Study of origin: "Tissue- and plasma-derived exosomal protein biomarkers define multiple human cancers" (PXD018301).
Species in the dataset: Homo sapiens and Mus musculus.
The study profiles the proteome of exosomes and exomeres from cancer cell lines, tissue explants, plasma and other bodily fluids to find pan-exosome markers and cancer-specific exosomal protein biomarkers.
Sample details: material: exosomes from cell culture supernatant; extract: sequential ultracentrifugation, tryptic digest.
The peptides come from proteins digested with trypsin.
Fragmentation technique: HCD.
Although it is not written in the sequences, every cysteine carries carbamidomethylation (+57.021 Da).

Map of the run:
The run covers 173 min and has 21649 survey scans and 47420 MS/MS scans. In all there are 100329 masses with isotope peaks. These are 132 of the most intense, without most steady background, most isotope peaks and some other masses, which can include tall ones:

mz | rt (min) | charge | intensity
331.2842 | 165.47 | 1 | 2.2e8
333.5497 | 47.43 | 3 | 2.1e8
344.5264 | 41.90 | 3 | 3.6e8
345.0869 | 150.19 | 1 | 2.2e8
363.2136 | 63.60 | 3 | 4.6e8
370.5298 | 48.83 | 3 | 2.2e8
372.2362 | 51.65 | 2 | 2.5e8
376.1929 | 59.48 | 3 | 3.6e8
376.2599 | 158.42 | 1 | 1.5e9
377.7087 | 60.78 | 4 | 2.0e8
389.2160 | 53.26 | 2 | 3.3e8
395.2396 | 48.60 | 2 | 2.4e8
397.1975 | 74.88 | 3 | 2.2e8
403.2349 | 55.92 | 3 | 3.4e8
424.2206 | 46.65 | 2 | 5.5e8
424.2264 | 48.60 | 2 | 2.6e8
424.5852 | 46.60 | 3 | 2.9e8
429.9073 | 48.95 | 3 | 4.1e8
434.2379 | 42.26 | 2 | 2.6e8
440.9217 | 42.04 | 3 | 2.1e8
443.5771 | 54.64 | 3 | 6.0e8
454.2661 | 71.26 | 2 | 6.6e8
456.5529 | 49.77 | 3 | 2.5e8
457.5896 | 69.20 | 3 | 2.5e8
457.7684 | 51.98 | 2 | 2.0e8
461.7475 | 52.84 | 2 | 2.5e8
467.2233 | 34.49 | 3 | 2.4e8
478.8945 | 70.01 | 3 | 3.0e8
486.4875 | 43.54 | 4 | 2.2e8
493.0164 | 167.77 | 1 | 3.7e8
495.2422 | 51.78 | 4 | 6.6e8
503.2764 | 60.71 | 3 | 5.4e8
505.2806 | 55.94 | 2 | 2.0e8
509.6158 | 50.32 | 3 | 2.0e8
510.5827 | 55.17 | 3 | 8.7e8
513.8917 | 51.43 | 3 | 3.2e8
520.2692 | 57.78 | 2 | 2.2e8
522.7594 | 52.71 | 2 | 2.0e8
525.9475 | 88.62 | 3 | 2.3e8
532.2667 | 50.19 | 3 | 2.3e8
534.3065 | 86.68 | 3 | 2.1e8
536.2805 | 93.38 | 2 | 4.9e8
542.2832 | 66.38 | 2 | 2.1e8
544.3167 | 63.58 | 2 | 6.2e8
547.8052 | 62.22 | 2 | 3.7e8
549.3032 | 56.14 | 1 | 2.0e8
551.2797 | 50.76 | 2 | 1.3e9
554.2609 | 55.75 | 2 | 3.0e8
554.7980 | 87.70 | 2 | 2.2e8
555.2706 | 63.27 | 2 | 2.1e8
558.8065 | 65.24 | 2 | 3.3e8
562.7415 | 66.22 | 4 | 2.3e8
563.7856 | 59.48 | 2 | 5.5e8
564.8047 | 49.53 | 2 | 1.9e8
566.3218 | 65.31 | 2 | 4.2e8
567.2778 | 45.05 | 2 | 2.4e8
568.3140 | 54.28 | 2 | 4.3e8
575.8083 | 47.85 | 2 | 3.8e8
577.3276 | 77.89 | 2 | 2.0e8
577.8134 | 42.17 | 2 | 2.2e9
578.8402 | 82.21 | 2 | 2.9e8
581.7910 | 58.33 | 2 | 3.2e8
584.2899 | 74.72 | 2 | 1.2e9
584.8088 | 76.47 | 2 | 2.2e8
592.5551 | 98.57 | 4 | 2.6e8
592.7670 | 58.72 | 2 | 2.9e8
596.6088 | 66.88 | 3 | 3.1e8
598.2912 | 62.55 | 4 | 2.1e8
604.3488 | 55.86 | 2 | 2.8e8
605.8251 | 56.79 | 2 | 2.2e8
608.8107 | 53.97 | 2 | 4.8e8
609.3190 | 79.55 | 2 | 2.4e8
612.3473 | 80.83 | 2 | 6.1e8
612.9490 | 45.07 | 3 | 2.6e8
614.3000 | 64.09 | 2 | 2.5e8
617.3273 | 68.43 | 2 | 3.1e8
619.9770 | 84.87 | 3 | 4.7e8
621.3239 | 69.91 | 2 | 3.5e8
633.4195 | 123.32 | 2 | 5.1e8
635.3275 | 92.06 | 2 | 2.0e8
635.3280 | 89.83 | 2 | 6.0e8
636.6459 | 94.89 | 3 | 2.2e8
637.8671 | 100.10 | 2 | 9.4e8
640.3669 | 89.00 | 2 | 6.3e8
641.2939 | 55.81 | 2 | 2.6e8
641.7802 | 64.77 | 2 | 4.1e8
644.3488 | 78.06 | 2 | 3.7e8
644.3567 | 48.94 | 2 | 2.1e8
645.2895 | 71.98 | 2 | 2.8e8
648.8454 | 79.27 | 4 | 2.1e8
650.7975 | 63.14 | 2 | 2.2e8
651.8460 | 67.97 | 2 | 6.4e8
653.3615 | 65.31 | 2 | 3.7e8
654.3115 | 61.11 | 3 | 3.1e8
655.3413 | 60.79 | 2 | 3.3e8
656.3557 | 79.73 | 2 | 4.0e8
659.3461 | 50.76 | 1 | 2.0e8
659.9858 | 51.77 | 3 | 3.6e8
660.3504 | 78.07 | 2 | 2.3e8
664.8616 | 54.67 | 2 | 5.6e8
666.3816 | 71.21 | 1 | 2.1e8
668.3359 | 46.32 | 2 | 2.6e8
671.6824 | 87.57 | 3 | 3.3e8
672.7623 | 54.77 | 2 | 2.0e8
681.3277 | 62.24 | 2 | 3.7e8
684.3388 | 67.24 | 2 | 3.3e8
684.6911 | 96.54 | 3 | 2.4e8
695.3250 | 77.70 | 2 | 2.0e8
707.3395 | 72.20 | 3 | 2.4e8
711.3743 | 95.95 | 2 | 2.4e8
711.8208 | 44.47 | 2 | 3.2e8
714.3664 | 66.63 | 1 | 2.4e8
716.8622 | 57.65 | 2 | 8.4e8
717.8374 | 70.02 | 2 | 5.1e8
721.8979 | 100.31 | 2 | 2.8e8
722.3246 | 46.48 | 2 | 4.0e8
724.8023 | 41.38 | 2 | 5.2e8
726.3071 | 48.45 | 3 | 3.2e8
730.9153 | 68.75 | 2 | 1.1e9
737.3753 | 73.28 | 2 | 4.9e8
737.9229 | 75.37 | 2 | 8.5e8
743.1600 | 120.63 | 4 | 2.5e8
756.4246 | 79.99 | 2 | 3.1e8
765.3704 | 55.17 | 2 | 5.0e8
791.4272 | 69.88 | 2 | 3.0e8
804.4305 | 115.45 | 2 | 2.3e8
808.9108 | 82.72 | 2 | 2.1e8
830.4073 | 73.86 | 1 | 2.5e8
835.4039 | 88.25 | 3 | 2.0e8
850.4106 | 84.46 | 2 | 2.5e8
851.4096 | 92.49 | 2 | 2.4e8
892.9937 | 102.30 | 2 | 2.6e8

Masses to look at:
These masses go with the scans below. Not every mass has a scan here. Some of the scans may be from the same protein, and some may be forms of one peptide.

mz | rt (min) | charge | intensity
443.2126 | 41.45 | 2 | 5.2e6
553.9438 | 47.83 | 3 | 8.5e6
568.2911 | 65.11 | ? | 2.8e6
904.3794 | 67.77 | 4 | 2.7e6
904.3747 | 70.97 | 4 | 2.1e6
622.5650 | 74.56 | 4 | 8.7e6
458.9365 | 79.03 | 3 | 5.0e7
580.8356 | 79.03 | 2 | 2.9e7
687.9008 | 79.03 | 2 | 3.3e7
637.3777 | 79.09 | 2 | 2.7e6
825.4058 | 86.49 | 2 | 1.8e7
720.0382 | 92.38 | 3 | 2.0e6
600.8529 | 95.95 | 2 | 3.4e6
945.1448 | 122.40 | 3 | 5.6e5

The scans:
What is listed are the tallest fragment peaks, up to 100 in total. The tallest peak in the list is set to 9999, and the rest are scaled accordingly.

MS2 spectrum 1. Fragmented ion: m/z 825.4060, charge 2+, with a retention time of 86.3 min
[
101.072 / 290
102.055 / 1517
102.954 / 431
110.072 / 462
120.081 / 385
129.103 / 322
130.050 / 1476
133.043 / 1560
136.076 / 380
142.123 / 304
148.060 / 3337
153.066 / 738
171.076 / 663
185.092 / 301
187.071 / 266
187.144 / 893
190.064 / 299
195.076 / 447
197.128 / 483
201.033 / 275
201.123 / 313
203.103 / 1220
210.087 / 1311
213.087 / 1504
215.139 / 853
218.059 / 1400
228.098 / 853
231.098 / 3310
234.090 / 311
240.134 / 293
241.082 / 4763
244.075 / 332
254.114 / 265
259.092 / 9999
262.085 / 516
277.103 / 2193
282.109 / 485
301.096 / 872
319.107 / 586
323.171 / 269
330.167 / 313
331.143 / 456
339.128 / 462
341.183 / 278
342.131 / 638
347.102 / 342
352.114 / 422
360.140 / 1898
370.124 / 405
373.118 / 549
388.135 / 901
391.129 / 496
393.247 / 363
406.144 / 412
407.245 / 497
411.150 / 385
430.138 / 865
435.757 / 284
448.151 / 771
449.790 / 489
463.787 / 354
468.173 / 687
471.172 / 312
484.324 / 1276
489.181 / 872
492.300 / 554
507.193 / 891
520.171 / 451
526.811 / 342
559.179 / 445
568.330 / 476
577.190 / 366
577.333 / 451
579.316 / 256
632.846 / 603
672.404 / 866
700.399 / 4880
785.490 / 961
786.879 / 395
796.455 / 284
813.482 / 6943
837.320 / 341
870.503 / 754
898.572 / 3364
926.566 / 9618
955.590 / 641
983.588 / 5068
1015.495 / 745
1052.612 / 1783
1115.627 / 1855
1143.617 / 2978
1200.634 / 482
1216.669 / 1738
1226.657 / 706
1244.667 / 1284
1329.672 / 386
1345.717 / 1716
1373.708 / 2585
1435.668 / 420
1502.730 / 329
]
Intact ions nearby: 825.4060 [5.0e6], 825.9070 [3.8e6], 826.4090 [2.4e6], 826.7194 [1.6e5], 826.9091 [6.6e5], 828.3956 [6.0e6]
Matched peaks: y1 148.060, y2 277.103, y3 406.144, y4 507.193, y12 1435.668, b2 215.139, b4 484.324, b6 700.399, b7 813.482, b7 2+ 407.245, b8 926.566, b8 2+ 463.787, b9 983.588, b9 2+ 492.300, b10 1143.617, b11 1244.667, b12 1373.708, y1-H2O 130.050, y2-H2O 259.092, y3-H2O 388.135, y4-H2O 489.181, b2-H2O 197.128, b7-NH3 796.455, b11-H2O 1226.657, a2 187.144, a6 672.404, a7 785.490, a8 898.572, a9 955.590, a10 1115.627, a11 1216.669, a12 1345.717, int GC-CO 190.064, int TE-CO 203.103, int TE-H2O 213.087, int GC 218.059, int TE 231.098, int CT-CO 234.090, int CT-H2O 244.075, int CT 262.085, int GCT-H2O 301.096, int GCT 319.107, int SEL 330.167, int LGC 331.143, int TEE-H2O 342.131, int TEE 360.140, int CTE-H2O 373.118, int CTE 391.129, int GCTE 448.151, int CTEE 520.171, imm(E) 102.055, imm(C(cam)) 133.043
Best match: ITLRSELLGCTEEE
Posterior probability: 99%
Next best: none
Source protein: EGF-like repeat and discoidin I-like domain-containing protein 3 (EDIL3, O43854)

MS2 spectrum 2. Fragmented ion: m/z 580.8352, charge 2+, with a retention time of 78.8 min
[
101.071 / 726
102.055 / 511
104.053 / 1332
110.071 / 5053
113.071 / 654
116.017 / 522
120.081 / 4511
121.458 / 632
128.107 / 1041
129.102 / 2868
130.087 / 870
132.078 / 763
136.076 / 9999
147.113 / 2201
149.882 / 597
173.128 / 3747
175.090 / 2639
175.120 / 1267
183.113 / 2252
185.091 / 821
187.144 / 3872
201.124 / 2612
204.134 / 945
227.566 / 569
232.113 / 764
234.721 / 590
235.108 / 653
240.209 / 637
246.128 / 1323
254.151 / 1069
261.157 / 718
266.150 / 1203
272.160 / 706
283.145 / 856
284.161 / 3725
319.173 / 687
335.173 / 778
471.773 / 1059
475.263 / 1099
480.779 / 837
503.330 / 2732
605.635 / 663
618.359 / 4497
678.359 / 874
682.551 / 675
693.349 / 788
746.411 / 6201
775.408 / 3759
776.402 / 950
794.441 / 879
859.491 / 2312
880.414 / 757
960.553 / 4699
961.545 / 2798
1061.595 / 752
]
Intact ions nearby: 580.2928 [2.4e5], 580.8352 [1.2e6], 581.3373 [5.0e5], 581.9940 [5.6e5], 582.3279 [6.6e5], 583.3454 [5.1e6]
Matched peaks: y1 147.113, y4 503.330, y5 618.359, y6 746.411, y7 859.491, y8 960.553, y8 2+ 480.779, y9 1061.595, b2 201.124, y1-H2O 129.102, y1-NH3 130.087, y8-H2O 2+ 471.773, b2-H2O 183.113, b3-H2O 284.161, a2 173.128, imm(Q) 101.071
Best match: VTTLQDSIRK
Posterior probability: 99%
Next best: none
Source protein: Thrombospondin-1 (THBS1, P07996)

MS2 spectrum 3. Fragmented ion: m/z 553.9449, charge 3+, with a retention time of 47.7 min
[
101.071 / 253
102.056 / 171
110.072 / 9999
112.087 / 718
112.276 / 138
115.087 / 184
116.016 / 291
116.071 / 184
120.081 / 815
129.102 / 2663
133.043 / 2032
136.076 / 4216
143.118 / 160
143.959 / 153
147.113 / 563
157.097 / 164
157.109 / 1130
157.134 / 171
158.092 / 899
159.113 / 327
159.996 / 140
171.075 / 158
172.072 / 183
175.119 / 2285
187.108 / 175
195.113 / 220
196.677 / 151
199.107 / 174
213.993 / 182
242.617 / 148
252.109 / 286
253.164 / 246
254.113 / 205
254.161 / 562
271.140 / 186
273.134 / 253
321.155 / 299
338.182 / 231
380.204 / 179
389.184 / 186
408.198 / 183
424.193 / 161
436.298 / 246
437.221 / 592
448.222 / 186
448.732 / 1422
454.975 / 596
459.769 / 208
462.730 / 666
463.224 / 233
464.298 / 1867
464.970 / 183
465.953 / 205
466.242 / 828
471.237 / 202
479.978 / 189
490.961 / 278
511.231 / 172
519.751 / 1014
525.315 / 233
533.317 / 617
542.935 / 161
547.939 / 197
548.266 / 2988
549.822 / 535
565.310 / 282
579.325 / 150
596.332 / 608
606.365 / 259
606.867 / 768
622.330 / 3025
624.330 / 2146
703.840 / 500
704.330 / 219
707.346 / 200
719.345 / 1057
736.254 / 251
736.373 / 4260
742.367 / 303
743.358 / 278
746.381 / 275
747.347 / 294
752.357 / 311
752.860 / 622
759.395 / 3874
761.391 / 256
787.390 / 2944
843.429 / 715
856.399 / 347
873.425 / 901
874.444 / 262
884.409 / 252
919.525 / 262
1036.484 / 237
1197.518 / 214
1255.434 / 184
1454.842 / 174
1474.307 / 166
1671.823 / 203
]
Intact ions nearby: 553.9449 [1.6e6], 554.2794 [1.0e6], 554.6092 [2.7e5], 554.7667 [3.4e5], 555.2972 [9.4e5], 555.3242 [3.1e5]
Matched peaks: y1 175.119, y2 338.182, y3 466.242, y4 565.310, y5 622.330, y6 736.373, y7 873.425, y7 2+ 437.221, y8 1036.484, y11 2+ 703.840, y12 2+ 752.357, b2 254.161, b4 464.298, b5 624.330, b6 787.390, b7 2+ 462.730, b8 2+ 519.751, b9 2+ 548.266, b12 2+ 743.358, y1-H2O 157.109, y1-NH3 158.092, y2-NH3 321.155, y6-NH3 719.345, y7-NH3 856.399, b8-NH3 2+ 511.231, a5 596.332, a6 759.395, prec-H2O 3+ 547.939, int GV-CO 129.102, int GV 157.097, int NG 172.072, int PP 195.113, int HN 252.109, int NGV 271.140, int HNGV 408.198, int GVQY 448.222, imm(Q) 101.071, imm(H) 110.072, imm(R-NH3) 112.087, imm(C(cam)) 133.043, imm(Y) 136.076
Best match: RPPLCYHNGVQYR
Posterior probability: 99%
Next best: none
Source protein: Thrombospondin-1 (THBS1, P07996)

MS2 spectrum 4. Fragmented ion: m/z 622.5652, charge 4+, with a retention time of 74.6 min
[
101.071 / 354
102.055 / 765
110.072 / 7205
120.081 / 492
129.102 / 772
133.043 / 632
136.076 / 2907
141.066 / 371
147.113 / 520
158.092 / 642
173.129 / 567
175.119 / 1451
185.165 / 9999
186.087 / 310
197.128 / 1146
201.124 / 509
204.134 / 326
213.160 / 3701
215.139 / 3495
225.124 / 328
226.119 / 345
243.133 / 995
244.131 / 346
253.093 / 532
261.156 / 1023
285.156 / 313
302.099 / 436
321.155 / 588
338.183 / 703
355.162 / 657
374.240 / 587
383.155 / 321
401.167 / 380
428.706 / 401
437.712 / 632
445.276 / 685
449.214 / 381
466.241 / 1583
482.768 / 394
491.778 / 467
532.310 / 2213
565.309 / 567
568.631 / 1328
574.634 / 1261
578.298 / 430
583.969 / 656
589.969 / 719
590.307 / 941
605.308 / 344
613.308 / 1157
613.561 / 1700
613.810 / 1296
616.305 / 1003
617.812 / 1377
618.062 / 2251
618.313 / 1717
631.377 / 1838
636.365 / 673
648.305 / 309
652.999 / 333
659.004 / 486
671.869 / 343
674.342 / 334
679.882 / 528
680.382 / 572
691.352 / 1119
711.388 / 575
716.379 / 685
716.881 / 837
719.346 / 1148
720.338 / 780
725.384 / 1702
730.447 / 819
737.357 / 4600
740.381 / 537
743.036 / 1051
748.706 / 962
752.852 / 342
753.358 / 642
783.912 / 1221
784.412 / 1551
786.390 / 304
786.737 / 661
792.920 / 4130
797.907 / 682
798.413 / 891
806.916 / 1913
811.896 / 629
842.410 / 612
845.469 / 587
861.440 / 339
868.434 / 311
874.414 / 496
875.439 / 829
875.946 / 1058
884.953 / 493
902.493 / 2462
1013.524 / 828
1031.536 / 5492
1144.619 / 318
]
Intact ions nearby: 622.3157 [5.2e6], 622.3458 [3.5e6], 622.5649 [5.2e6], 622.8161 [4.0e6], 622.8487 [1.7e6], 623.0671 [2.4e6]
Matched peaks: y1 175.119, y2 338.183, y3 466.241, y4 565.309, y6 737.357, y7 874.414, y7 2+ 437.712, y12 2+ 752.852, y18 3+ 748.706, b2 243.133, b8 2+ 491.778, b12 2+ 725.384, b13 2+ 806.916, b14 2+ 875.439, b14 3+ 583.969, b17 3+ 674.342, y1-NH3 158.092, y2-NH3 321.155, y3-NH3 449.214, y5-NH3 605.308, y6-NH3 720.338, b2-H2O 225.124, b8-H2O 2+ 482.768, b11-H2O 2+ 636.365, b12-H2O 2+ 716.379, b12-NH3 2+ 716.881, b13-H2O 2+ 797.907, b13-NH3 2+ 798.413, a1 102.055, a2 215.139, prec-H2O 4+ 617.812, prec-NH3 4+ 618.062, int GVQ 285.156, imm(Q) 101.071, imm(H) 110.072, imm(C(cam)) 133.043, imm(Y) 136.076, prec-NH3 4+ 13C 618.313, y12 2+ 13C 753.358, b14 2+ 13C 875.946
Best match: ELANELRRPPLCYHN[Deamidated]GVQYR at M+1
Posterior probability: 90%
Next best: none
Source protein: Thrombospondin-1 (THBS1, P07996)

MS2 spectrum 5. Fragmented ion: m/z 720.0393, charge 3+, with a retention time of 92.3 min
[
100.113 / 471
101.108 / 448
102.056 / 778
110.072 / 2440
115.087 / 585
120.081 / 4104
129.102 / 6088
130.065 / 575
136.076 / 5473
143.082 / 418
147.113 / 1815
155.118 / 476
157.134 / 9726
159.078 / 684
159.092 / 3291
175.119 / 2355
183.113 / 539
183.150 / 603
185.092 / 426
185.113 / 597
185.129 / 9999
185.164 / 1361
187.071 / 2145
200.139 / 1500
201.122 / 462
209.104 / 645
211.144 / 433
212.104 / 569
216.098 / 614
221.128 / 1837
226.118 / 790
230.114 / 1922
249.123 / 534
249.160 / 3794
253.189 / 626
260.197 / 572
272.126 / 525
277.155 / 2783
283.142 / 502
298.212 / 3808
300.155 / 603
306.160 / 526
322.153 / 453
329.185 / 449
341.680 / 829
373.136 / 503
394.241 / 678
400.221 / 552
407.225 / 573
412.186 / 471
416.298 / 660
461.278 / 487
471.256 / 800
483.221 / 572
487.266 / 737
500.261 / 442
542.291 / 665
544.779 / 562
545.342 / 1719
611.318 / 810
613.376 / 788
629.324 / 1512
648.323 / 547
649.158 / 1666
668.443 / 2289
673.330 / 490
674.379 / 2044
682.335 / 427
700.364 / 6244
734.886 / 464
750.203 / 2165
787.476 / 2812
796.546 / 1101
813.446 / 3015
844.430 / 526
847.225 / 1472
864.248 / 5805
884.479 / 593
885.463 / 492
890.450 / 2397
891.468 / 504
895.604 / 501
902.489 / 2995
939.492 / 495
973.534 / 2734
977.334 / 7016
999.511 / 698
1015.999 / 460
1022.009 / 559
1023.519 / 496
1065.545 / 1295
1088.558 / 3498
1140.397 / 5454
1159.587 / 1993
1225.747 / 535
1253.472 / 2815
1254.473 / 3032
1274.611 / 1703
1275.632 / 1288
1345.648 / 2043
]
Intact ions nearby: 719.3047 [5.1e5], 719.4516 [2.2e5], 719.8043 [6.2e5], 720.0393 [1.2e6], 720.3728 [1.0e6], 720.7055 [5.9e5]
Matched peaks: y1 147.113, y2 260.197, y3 416.298, y4 545.342, y5 674.379, y6 787.476, y6 2+ 394.241, y7 902.489, y8 973.534, y8 2+ 487.266, y9 1088.558, y9 2+ 544.779, y10 1159.587, y11 1274.611, y12 1345.648, y12 2+ 673.330, y16 2+ 844.430, b2 200.139, b3 329.185, b4 400.221, b5 471.256, b6 542.291, b7 629.324, b8 700.364, b9 813.446, b9 2+ 407.225, b10 884.479, b11 999.511, b11 2+ 500.261, y1-H2O 129.102, y7-NH3 885.463, b2-NH3 183.113, b7-H2O 611.318, b7-H2O 2+ 306.160, b8-H2O 2+ 341.680, a1 101.108, int AAS-H2O 212.104, int AAS 230.114, int AEA 272.126, int LAD 300.155, int ADAD 373.136, imm(E) 102.056
Best match: KAEAAASALADADADLEERLK
Posterior probability: 99%
Next best: none
Source protein: Charged multivesicular body protein 2a (CHMP2A, O43633)

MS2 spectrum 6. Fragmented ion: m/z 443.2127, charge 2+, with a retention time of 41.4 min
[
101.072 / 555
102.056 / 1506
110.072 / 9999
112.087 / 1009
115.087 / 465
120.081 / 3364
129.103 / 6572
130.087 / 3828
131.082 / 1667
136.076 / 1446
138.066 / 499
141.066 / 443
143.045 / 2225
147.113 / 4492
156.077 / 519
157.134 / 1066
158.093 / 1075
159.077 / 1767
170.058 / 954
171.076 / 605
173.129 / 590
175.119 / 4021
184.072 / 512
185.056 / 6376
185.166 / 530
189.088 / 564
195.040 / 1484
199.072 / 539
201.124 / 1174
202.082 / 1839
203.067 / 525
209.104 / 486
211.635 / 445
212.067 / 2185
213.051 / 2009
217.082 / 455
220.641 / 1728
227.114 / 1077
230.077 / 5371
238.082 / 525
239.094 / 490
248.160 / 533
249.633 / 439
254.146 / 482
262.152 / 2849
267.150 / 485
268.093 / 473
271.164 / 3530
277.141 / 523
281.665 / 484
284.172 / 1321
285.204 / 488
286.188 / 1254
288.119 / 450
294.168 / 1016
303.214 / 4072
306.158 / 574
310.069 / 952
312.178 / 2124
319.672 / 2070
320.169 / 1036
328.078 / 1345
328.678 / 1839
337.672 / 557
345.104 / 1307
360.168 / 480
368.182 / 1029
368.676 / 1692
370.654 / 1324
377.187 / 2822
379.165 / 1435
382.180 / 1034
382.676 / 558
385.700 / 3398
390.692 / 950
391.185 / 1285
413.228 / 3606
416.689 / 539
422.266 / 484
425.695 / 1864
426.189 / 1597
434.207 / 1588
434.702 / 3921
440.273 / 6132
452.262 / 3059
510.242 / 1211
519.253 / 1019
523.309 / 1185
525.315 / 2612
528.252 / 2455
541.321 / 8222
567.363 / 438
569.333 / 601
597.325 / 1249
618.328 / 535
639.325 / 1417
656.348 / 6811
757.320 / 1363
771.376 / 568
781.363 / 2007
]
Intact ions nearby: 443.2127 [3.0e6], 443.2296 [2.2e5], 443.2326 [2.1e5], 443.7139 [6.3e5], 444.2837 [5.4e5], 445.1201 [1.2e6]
Matched peaks: y1 147.113, y2 303.214, y3 440.273, y4 541.321, y4 2+ 271.164, y5 656.348, y5 2+ 328.678, y6 2+ 385.700, b2 230.077, b3 345.104, y1-H2O 129.103, y1-NH3 130.087, y2-H2O 285.204, y2-NH3 286.188, y3-H2O 422.266, y4-H2O 523.309, y5-NH3 639.325, y5-H2O 2+ 319.672, y6-NH3 2+ 377.187, b2-H2O 212.067, b2-NH3 213.051, b3-NH3 328.078, a2 202.082, prec-H2O 2+ 434.207, prec-NH3 2+ 434.702, int DT-CO 189.088, int DT-H2O 199.072, int DT 217.082, int HR 294.168, int DTHR 510.242, imm(H) 110.072, imm(R-NH3) 112.087
Best match: DNDTHRK
Posterior probability: 99%
Next best: none
Source protein: EGF-like repeat and discoidin I-like domain-containing protein 3 (EDIL3, O43854)

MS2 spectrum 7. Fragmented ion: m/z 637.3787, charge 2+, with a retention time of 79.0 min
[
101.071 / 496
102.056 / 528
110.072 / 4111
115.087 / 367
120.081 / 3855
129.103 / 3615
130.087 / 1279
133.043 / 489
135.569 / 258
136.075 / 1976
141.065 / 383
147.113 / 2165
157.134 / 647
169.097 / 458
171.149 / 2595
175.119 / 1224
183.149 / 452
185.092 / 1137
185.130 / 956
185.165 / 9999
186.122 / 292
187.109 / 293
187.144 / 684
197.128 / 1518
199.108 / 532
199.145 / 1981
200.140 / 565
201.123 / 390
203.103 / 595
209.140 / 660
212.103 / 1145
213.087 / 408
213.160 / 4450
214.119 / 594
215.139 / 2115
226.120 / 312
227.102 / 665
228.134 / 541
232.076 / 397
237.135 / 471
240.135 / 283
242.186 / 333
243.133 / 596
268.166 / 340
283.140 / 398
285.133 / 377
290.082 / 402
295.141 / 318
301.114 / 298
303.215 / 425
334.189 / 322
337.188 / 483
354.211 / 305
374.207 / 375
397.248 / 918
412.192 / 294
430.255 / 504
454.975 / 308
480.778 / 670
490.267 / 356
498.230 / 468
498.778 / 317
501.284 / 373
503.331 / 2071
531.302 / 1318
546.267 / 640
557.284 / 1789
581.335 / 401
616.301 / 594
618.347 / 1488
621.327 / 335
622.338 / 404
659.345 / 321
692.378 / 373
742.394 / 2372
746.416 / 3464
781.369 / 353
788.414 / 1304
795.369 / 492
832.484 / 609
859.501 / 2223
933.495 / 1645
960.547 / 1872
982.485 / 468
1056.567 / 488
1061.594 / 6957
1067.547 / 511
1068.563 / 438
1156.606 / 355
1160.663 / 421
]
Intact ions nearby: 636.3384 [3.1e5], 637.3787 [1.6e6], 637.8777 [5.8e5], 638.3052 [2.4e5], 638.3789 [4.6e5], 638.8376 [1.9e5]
Against scan 2, the neutral mass is about 113.09 Da heavier. The peaks in common include scan 2's y1, y4, y6, y7, y8, y8 2+ and y9.
Matched peaks: y1 147.113, y2 303.215, y4 503.331, y6 746.416, y7 859.501, y7 2+ 430.255, y8 960.547, y8 2+ 480.778, y9 1061.594, y9 2+ 531.302, y10 1160.663, b2 213.160, y1-H2O 129.103, y1-NH3 130.087, b4-H2O 397.248, a2 185.165, int TT-H2O 185.092, int TL-CO 187.144, int TL-H2O 197.128, int VT 201.123, int TT 203.103, int TL 215.139, imm(Q) 101.071
Best match: IVTTLQDSIRK
Posterior probability: 99%
Next best: none
Source protein: Thrombospondin-1 (THBS1, P07996)

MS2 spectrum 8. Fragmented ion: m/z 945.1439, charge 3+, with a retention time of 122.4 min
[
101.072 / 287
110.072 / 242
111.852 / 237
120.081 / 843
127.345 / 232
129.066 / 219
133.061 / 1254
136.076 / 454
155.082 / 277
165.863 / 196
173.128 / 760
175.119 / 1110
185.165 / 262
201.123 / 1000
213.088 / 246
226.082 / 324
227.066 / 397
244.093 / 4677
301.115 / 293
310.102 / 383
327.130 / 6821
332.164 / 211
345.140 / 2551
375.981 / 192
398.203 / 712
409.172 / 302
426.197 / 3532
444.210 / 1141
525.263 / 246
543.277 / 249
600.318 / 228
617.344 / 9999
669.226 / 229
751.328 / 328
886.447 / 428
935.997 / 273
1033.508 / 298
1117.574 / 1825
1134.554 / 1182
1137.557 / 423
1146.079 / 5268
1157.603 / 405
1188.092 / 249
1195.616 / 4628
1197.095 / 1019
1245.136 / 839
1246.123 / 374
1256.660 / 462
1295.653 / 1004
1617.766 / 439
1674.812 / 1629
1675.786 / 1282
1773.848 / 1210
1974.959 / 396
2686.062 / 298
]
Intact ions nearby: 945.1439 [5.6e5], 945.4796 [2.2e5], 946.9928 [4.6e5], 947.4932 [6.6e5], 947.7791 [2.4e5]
Matched peaks: y1 175.119, y5 617.344, y8 886.447, y9 1033.508, y10 1134.554, y20 2+ 1117.574, y21 2+ 1146.079, y22 2+ 1195.616, y23 2+ 1245.136, y24 2+ 1295.653, b2 244.093, b3 345.140, b4 444.210, b5 543.277, y5-NH3 600.318, y21-NH3 2+ 1137.557, b2-H2O 226.082, b2-NH3 227.066, b3-H2O 327.130, b4-H2O 426.197, b5-H2O 525.263, int GP 155.082, int TV-CO 173.128, int TV 201.123, int PD 213.088, imm(Q) 101.072, imm(F) 120.081, imm(Y) 136.076
Best match: DQTVVGPALAAYRLEDTFGPDPTMIR
Posterior probability: 90%
Next best: none
Source protein: CCN family member 2 (CCN2, P29279)

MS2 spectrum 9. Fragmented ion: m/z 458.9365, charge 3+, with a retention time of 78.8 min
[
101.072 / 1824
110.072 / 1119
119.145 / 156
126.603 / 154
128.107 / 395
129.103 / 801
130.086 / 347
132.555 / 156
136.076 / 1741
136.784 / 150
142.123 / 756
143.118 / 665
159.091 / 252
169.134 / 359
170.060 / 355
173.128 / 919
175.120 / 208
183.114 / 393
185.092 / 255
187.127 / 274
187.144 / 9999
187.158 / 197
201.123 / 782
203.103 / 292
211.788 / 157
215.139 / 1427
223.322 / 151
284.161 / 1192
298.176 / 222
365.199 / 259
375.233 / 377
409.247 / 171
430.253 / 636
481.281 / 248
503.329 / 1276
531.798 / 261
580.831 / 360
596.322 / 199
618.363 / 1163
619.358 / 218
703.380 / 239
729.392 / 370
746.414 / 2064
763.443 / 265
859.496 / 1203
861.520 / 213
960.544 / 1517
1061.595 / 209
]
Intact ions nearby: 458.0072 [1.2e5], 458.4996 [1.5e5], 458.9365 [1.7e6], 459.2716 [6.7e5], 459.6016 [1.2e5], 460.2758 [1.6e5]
Compared with scan 7, this peptide measures about 101.04 Da heavier. The peaks in common include that scan's y4, y6, y7, y7 2+, y8 and y9.
Matched peaks: y4 503.329, y5 618.363, y6 746.414, y7 859.496, y7 2+ 430.253, y8 960.544, y9 1061.595, y10 2+ 580.831, b2 215.139, y1-H2O 129.103, y1-NH3 130.086, y6-NH3 729.392, y6-NH3 2+ 365.199, a2 187.144, int VT-CO 173.128, int VT-H2O 183.114, int TT-H2O 185.092, int VT 201.123, int TT 203.103, imm(Q) 101.072
Best match: TIVTTLQDSIRK
Posterior probability: 99%
Next best: none
Source protein: Thrombospondin-1 (THBS1, P07996)

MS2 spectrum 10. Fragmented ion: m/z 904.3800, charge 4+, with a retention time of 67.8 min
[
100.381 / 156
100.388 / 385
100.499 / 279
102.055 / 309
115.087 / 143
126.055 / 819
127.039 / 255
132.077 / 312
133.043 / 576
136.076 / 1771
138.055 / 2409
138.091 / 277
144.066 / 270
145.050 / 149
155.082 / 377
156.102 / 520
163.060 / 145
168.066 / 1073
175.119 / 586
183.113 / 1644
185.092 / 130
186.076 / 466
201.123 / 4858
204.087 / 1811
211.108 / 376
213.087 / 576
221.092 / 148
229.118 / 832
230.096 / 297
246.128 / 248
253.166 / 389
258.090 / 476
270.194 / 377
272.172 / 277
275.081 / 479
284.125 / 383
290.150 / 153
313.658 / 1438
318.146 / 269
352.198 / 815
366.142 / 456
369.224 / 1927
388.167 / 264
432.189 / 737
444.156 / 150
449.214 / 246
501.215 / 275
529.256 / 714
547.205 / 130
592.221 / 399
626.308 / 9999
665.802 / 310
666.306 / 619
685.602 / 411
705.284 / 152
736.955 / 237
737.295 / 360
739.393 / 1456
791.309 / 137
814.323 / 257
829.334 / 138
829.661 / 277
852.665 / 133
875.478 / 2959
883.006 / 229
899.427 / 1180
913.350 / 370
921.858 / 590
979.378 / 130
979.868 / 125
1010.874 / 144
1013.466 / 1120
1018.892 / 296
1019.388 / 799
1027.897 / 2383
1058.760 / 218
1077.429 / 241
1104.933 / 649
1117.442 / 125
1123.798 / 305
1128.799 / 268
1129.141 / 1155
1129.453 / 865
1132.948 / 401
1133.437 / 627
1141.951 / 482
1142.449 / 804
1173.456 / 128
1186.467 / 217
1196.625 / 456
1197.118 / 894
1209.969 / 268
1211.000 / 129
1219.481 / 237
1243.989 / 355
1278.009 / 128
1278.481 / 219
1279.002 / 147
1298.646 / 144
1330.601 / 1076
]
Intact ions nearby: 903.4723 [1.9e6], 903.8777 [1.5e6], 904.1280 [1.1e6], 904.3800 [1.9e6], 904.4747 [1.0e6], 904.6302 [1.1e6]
Matched peaks: y1 175.119, y2 272.172, y3 369.224, y4 529.256, y5 626.308, y5 2+ 313.658, y6 739.393, y7 899.427, y8 1013.466, y11 1330.601, y11 2+ 665.802, y28 3+ 1128.799, b2 229.118, b19 2+ 1141.951, y3-NH3 352.198, b2-H2O 211.108, b19-H2O 2+ 1132.948, b19-NH3 2+ 1133.437, a1 102.055, a2 201.123, int PG 155.082, int PD-CO 185.092, int PD 213.087, int GY 221.092, int PC-CO 230.096, int PC 258.090, int NC 275.081, int PDA 284.125, int PGY 318.146, int NCL 388.167, int PGYN 432.189, int PDAC 444.156, int PGYNC 592.221, imm(C(cam)) 133.043, imm(Y) 136.076, y11 2+ 13C 666.306, y28 3+ 13C 1129.141, b19 2+ 13C 1142.449
Best match: EVPDACFNHNGEHRCENTDPGYNCLPCPPR at M+2
Posterior probability: 65%
Next best: EVPDACFNHN[Deamidated]GEHRCENTDPGYNCLPCPPR at M+1 - 15%; none of these - 20%
The extra dalton could be deamidation or an isotope peak.
Source protein: Thrombospondin-1 (THBS1, P07996), if the peptide is right

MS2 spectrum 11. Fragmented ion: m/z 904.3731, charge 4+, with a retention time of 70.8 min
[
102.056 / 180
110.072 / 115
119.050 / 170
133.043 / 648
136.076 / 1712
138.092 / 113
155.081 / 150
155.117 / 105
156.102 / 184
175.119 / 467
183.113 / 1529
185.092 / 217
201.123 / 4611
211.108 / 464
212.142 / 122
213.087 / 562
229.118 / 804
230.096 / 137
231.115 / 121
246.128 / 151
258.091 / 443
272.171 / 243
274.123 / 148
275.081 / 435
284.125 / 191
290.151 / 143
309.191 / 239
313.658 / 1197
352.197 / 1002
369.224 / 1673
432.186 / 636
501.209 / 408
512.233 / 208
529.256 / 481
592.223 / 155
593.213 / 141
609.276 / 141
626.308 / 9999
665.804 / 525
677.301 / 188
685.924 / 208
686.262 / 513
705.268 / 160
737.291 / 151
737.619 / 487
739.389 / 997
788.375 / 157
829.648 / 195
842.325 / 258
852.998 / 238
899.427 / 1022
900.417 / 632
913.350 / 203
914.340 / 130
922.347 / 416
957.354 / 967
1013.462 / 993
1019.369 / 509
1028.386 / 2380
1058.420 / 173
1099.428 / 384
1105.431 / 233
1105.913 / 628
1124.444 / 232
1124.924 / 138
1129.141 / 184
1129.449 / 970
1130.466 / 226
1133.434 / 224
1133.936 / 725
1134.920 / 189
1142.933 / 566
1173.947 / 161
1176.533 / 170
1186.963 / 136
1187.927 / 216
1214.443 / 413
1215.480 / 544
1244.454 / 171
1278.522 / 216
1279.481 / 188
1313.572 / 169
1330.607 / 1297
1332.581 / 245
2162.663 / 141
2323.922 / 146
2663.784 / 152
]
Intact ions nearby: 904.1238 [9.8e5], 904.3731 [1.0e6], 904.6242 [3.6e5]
Matched peaks: y1 175.119, y2 272.171, y3 369.224, y4 529.256, y5 626.308, y5 2+ 313.658, y6 739.389, y7 899.427, y8 1013.462, y9 1176.533, y11 1330.607, y11 2+ 665.804, y26 3+ 1058.420, y28 3+ 1129.141, b2 229.118, b5 512.233, b12 2+ 686.262, y3-NH3 352.197, y5-NH3 609.276, y11-NH3 1313.572, b2-H2O 211.108, b19-H2O 2+ 1133.434, b19-NH3 2+ 1133.936, a1 102.056, a2 201.123, int PG 155.081, int PD-CO 185.092, int PD 213.087, int PC-CO 230.096, int CL-CO 246.128, int PC 258.091, int CL 274.123, int NC 275.081, int PDA 284.125, int PGYN 432.186, int PDACFN 705.268, imm(H) 110.072, imm(C(cam)) 133.043, imm(Y) 136.076
Best match: EVPDACFNHN[Deamidated]GEHRCENTDPGYNCLPCPPR at M+1
Posterior probability: 65%
Next best: EVPDACFN[Deamidated]HNGEHRCENTDPGYNCLPCPPR at M+1 - 15%; EVPDACFNHNGEHRCEN[Deamidated]TDPGYNCLPCPPR at M+1 - 10%
Source protein: Thrombospondin-1 (THBS1, P07996)

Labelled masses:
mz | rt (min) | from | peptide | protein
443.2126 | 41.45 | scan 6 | DNDTHRK | EDIL3
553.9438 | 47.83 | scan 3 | RPPLCYHNGVQYR | THBS1
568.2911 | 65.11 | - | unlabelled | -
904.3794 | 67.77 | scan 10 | EVPDACFNHNGEHRCENTDPGYNCLPCPPR at M+2 (uncertain) | THBS1, if the peptide is right
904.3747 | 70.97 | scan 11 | EVPDACFNHN[Deamidated]GEHRCENTDPGYNCLPCPPR at M+1 (uncertain) | THBS1
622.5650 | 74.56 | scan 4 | ELANELRRPPLCYHN[Deamidated]GVQYR at M+1 | THBS1
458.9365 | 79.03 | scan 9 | TIVTTLQDSIRK | THBS1
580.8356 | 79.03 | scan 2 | VTTLQDSIRK | THBS1
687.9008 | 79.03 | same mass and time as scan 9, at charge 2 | TIVTTLQDSIRK | THBS1
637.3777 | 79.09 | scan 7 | IVTTLQDSIRK | THBS1
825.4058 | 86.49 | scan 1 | ITLRSELLGCTEEE | EDIL3
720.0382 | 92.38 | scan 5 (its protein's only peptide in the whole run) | KAEAAASALADADADLEERLK | CHMP2A (rests on one peptide)
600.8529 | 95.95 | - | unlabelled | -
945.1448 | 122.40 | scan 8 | DQTVVGPALAAYRLEDTFGPDPTMIR | CCN2

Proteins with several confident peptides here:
- Scans 1 and 6: 2 peptides of EGF-like repeat and discoidin I-like domain-containing protein 3 (EDIL3, O43854). These scans cover residues 438-444 and 467-480 of its 480 residues.
- Scans 2, 3, 4, 7, 9 and 11: 6 peptides of Thrombospondin-1 (THBS1, P07996). These scans cover residues 289-300, 307-326 and 594-623 of its 1170 residues. Scan 10 may belong here too.